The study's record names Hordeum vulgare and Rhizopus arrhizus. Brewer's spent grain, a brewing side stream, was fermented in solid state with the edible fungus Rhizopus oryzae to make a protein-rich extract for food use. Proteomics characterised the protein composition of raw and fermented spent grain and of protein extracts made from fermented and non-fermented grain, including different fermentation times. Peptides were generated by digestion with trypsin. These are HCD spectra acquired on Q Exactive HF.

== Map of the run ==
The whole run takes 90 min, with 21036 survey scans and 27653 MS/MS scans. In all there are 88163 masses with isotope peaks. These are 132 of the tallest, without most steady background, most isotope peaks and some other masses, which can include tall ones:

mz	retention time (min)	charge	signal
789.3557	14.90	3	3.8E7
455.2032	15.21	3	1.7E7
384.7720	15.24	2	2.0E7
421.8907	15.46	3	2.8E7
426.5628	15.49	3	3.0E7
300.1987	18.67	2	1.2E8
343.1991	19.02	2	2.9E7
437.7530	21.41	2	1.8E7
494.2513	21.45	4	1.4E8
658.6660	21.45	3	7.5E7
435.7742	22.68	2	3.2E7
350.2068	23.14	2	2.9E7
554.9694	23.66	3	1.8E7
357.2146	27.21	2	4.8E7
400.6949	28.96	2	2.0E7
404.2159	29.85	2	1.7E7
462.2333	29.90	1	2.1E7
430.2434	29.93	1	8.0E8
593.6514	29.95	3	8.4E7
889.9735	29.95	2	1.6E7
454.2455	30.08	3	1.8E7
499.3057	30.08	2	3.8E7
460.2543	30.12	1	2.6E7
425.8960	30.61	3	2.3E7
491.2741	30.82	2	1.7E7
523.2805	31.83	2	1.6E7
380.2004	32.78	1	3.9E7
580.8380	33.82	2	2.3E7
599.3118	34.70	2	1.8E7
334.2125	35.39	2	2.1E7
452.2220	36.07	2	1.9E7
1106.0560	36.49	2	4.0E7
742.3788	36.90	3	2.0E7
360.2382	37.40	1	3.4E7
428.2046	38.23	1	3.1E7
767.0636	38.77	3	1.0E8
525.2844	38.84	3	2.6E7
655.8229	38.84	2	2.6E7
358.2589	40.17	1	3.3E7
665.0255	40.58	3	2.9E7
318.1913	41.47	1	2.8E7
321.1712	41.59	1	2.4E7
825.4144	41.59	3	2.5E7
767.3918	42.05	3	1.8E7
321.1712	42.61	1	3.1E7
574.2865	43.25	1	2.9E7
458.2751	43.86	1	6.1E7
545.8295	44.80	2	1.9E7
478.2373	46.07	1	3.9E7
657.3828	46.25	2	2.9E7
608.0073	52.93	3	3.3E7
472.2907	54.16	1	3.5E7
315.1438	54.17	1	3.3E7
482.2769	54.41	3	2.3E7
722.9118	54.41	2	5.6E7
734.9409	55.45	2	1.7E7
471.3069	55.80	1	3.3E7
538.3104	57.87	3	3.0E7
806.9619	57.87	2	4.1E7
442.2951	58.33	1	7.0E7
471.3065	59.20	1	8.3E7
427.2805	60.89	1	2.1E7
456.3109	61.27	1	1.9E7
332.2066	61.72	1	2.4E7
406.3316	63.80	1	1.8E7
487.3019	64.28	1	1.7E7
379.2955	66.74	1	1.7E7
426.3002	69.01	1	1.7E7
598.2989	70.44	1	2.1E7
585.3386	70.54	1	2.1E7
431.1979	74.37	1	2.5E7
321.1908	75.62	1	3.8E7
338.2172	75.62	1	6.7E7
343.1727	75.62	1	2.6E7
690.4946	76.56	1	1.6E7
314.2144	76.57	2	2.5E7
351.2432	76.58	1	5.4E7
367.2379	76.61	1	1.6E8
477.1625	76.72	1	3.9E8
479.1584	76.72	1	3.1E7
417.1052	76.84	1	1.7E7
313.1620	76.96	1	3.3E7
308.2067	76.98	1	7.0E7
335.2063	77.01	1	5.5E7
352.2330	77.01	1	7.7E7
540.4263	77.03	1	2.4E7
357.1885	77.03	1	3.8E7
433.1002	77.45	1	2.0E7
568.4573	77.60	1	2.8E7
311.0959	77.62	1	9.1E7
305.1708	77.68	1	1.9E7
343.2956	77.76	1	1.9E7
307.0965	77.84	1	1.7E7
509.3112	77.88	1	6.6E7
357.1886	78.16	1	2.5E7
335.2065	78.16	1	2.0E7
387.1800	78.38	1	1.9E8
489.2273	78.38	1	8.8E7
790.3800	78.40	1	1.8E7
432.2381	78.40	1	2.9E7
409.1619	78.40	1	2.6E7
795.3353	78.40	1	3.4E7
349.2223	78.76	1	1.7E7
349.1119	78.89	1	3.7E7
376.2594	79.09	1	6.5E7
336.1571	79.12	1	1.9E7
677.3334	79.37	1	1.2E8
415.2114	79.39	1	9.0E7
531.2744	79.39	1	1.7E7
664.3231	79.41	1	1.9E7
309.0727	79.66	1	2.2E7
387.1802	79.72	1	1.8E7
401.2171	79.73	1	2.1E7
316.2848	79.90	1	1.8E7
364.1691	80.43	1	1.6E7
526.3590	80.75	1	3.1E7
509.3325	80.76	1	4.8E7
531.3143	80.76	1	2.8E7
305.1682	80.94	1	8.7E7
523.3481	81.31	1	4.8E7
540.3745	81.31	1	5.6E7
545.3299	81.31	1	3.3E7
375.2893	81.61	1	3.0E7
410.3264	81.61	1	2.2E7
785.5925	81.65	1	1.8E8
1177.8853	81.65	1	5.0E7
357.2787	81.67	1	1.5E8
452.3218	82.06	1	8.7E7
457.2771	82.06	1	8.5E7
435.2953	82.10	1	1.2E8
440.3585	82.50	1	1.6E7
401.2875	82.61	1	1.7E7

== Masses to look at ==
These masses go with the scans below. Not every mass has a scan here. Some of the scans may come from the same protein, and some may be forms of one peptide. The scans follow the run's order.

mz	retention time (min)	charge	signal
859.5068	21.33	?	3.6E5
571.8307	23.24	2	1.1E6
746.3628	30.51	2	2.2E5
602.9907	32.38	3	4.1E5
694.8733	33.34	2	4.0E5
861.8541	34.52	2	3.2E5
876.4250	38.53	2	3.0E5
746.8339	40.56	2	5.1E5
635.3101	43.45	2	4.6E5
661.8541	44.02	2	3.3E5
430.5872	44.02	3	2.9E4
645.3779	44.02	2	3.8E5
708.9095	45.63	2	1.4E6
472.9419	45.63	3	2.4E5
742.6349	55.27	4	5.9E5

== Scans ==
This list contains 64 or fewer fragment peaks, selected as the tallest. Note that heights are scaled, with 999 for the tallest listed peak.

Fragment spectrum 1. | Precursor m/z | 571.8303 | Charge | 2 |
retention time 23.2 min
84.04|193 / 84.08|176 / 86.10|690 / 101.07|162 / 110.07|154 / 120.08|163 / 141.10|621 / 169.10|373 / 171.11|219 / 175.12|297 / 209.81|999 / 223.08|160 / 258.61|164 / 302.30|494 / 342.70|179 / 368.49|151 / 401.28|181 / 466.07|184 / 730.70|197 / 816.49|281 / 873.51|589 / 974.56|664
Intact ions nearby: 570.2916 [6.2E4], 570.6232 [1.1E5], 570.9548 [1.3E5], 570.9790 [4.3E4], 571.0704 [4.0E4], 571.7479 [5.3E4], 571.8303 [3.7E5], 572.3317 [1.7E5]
Explained peaks: imm L/I 86.10, a2 141.10, b2 169.10, y1 175.12, y3 401.28, y7 816.49, y8 873.51, y9 974.56
Proposed sequence: APTGSNTILIR
P(correct): 0.99
Source protein: Large ribosomal subunit protein uL15/eL18 domain-containing protein (G6F51_009137, A0A9P6Y4Q5)

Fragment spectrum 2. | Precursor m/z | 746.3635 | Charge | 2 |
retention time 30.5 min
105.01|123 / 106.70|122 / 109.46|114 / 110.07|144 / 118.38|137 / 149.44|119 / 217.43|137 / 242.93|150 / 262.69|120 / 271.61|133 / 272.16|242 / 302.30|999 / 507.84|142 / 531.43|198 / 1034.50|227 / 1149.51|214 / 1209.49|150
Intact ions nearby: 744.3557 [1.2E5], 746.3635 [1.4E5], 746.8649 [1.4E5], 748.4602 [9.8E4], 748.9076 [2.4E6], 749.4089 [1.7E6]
Explained peaks: b3 272.16, y9 1034.50, y10 1149.51
Proposed sequence: SALADGNTWNSLSR
P(correct): 0.60
Other possibilities: none of these 0.40
Source protein: SHSP domain-containing protein (G6F51_001938, A0A9P6YL04), if the peptide is right

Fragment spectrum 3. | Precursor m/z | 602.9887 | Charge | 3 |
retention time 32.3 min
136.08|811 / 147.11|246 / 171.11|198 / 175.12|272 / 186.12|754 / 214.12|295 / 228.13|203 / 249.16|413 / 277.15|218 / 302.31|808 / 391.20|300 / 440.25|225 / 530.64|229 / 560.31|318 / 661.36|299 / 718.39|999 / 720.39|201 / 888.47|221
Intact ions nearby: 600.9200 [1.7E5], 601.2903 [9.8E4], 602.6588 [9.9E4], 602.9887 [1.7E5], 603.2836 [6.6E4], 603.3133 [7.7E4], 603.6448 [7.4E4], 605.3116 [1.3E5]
Explained peaks: imm Y 136.08, internal-AV 171.11, y1 175.12, internal-NL 228.13, a2 249.16, b2 277.15, b3 391.20, y5 560.31, y6 661.36, y7 718.39
Proposed sequence: LYNLAQGGTAVGTGLNTR selected as M+1
P(correct): 0.90
Source protein: Fumarate hydratase, mitochondrial (FUMR, P55250)

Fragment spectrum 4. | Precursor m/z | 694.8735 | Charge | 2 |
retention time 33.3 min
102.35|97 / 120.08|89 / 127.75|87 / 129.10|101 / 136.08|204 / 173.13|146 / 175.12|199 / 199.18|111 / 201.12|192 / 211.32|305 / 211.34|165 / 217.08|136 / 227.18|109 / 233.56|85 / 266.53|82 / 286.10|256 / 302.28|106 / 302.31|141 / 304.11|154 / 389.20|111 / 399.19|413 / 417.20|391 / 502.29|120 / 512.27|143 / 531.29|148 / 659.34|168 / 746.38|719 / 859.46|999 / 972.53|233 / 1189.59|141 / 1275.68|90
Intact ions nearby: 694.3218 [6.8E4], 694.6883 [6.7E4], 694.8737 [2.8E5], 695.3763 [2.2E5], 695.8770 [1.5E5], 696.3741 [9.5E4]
Explained peaks: a2 173.13, y1 175.12, internal-II-CO 199.18, b2 201.12, internal-DT 217.08, internal-II 227.18, internal-SDT-H2O 286.10, internal-SDT 304.11, b4-H2O 399.19, b4 417.20, b5-H2O 512.27, y4 531.29, y5 659.34, y6 746.38, y7 859.46, y8 972.53
Proposed sequence: ISDTIISQLNER
P(correct): 0.99
Source protein: tripeptidyl-peptidase II (G6F51_003006, A0A9P6YIS4)

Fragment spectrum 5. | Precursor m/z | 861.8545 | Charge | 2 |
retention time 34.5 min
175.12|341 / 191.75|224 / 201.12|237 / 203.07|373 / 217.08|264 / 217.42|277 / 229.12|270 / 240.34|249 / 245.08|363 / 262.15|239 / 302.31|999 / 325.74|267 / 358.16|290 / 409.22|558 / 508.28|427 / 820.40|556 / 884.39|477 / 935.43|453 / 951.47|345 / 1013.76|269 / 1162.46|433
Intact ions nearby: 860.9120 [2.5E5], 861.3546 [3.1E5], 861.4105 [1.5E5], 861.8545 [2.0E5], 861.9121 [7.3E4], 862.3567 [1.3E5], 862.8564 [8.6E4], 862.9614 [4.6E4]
Explained peaks: y1 175.12, b2 203.07, y2 262.15, internal-IDE 358.16, y3 409.22, y4 508.28, y8-CH4SO 820.40, y8 884.39, y9-CH4SO 935.43, y10 1162.46
Proposed sequence: SDIDEYDGGM(ox)DVFSR selected as M+1
P(correct): 0.99
Source protein: 1,4-alpha-glucan branching enzyme (LOC123426801, A0A8I6XAG3, Hordeum vulgare)

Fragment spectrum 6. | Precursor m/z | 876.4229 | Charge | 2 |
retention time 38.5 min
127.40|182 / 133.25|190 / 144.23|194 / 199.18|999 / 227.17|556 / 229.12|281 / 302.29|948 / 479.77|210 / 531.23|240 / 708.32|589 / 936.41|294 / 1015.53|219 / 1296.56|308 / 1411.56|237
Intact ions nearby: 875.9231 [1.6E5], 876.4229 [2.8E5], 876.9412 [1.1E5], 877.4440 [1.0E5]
Explained peaks: a2 199.18, b2 227.17, internal-LD 229.12, y6 708.32, y8 936.41, y11 1296.56, y12 1411.56
Proposed sequence: LILDSSWNNPSGEYR selected as M+1
P(correct): 0.90
Source protein: tripeptidyl-peptidase II (G6F51_003006, A0A9P6YIS4)

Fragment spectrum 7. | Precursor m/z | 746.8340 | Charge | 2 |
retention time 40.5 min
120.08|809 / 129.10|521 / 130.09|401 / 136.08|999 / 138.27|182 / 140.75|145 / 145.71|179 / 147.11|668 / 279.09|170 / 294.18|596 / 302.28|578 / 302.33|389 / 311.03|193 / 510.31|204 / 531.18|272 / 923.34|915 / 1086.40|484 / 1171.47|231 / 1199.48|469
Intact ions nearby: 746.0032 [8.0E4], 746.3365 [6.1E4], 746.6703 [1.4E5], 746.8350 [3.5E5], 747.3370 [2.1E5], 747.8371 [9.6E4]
Explained peaks: imm F 120.08, y1-H2O 129.10, y1-NH3 130.09, imm Y 136.08, y1 147.11, internal-YD 279.09, y2 294.18, b7 923.34, b8 1086.40, b9 1199.48
Proposed sequence: (ac)-SRDDEYDYLFK
P(correct): 0.90
Source protein: Uncharacterized protein (G6F51_003405, A0A9P7BWB9)

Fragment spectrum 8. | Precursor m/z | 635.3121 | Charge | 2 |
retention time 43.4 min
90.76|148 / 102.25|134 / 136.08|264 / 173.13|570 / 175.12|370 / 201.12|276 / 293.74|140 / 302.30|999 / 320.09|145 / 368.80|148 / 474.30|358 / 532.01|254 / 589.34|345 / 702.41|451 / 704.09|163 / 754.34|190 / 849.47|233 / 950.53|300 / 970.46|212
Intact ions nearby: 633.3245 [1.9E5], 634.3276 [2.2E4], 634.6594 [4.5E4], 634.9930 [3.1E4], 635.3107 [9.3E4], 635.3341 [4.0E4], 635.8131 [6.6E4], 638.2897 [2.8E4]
Explained peaks: y1 175.12, b3 320.09, y4 474.30, y5 589.34, y6 702.41, y7 849.47, y8 950.53
Proposed sequence: DGM(ox)TFLDLSVR
P(correct): 0.99
Source protein: UTP--glucose-1-phosphate uridylyltransferase (G6F51_000120, A0A9P6YQ69)

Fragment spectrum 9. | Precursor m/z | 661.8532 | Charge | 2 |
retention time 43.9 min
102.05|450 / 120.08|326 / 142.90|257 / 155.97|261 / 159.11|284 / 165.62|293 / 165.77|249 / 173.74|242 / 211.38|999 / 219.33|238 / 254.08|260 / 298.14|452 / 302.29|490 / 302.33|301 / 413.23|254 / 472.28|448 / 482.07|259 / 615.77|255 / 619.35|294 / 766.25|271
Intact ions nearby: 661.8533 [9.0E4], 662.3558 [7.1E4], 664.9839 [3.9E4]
Explained peaks: nothing assigned
Proposed sequence: unassigned

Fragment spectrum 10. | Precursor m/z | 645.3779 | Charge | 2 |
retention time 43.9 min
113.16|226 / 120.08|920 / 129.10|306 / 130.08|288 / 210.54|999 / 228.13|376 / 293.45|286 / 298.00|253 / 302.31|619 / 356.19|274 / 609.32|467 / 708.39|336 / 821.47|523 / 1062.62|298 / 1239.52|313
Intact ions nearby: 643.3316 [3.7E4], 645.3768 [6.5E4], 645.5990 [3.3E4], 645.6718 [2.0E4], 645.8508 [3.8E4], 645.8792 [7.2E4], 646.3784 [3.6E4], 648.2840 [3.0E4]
Explained peaks: y1-H2O 129.10, y1-NH3 130.08, b3 228.13, b5 356.19, y5 609.32, y6 708.39, y7 821.47, y10 1062.62
Proposed sequence: GAVGALLVYDIAK
P(correct): 0.90
Source protein: Uncharacterized protein (G6F51_003405, A0A9P7BWB9)

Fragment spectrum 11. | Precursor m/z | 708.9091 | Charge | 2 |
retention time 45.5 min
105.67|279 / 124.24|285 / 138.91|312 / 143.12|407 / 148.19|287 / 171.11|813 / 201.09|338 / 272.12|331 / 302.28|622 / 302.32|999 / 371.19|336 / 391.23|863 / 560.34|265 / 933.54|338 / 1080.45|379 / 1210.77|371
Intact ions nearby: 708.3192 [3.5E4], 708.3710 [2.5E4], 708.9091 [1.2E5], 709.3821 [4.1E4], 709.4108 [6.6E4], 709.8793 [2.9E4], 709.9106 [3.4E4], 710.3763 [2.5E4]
Explained peaks: a2 143.12, b2 171.11, internal-AEA 272.12, b4 371.19, y3 391.23, y9 933.54
Proposed sequence: VAEAIASITGLPFK
P(correct): 0.90
Source protein: Fumarate hydratase, mitochondrial (FUMR, P55250)

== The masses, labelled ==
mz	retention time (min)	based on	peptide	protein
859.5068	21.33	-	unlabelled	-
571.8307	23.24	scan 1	APTGSNTILIR	Large ribosomal subunit protein uL15/eL18 domain-containing protein (A0A9P6Y4Q5)
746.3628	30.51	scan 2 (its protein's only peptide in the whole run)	SALADGNTWNSLSR (uncertain)	SHSP domain-containing protein (A0A9P6YL04), if the peptide is right (rests on one peptide)
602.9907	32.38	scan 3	LYNLAQGGTAVGTGLNTR selected as M+1	FUMR
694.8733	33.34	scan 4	ISDTIISQLNER	tripeptidyl-peptidase II (A0A9P6YIS4)
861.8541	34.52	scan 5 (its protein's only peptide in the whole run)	SDIDEYDGGM(ox)DVFSR selected as M+1	1,4-alpha-glucan branching enzyme (A0A8I6XAG3) (rests on one peptide)
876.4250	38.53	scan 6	LILDSSWNNPSGEYR selected as M+1	tripeptidyl-peptidase II (A0A9P6YIS4)
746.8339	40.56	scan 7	(ac)-SRDDEYDYLFK	Uncharacterized protein (A0A9P7BWB9)
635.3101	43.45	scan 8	DGM(ox)TFLDLSVR	UTP--glucose-1-phosphate uridylyltransferase (A0A9P6YQ69)
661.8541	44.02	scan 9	unlabelled	-
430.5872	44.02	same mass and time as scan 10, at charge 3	GAVGALLVYDIAK	Uncharacterized protein (A0A9P7BWB9)
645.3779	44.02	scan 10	GAVGALLVYDIAK	Uncharacterized protein (A0A9P7BWB9)
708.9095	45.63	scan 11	VAEAIASITGLPFK	FUMR
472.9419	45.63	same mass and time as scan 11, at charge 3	VAEAIASITGLPFK	FUMR
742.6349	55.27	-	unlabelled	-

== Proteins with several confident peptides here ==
- Scans 3 and 11: 2 peptides of Fumarate hydratase, mitochondrial (FUMR, P55250). These scans cover residues 252-269 and 276-289 of its 494 residues.
- Scans 4 and 6: 2 peptides of tripeptidyl-peptidase II (G6F51_003006, A0A9P6YIS4). These scans cover residues 91-105 and 1104-1115 of its 1269 residues.
- Scans 7 and 10: 2 peptides of Uncharacterized protein (G6F51_003405, A0A9P7BWB9). These scans cover residues 2-12 and 82-94 of its 211 residues.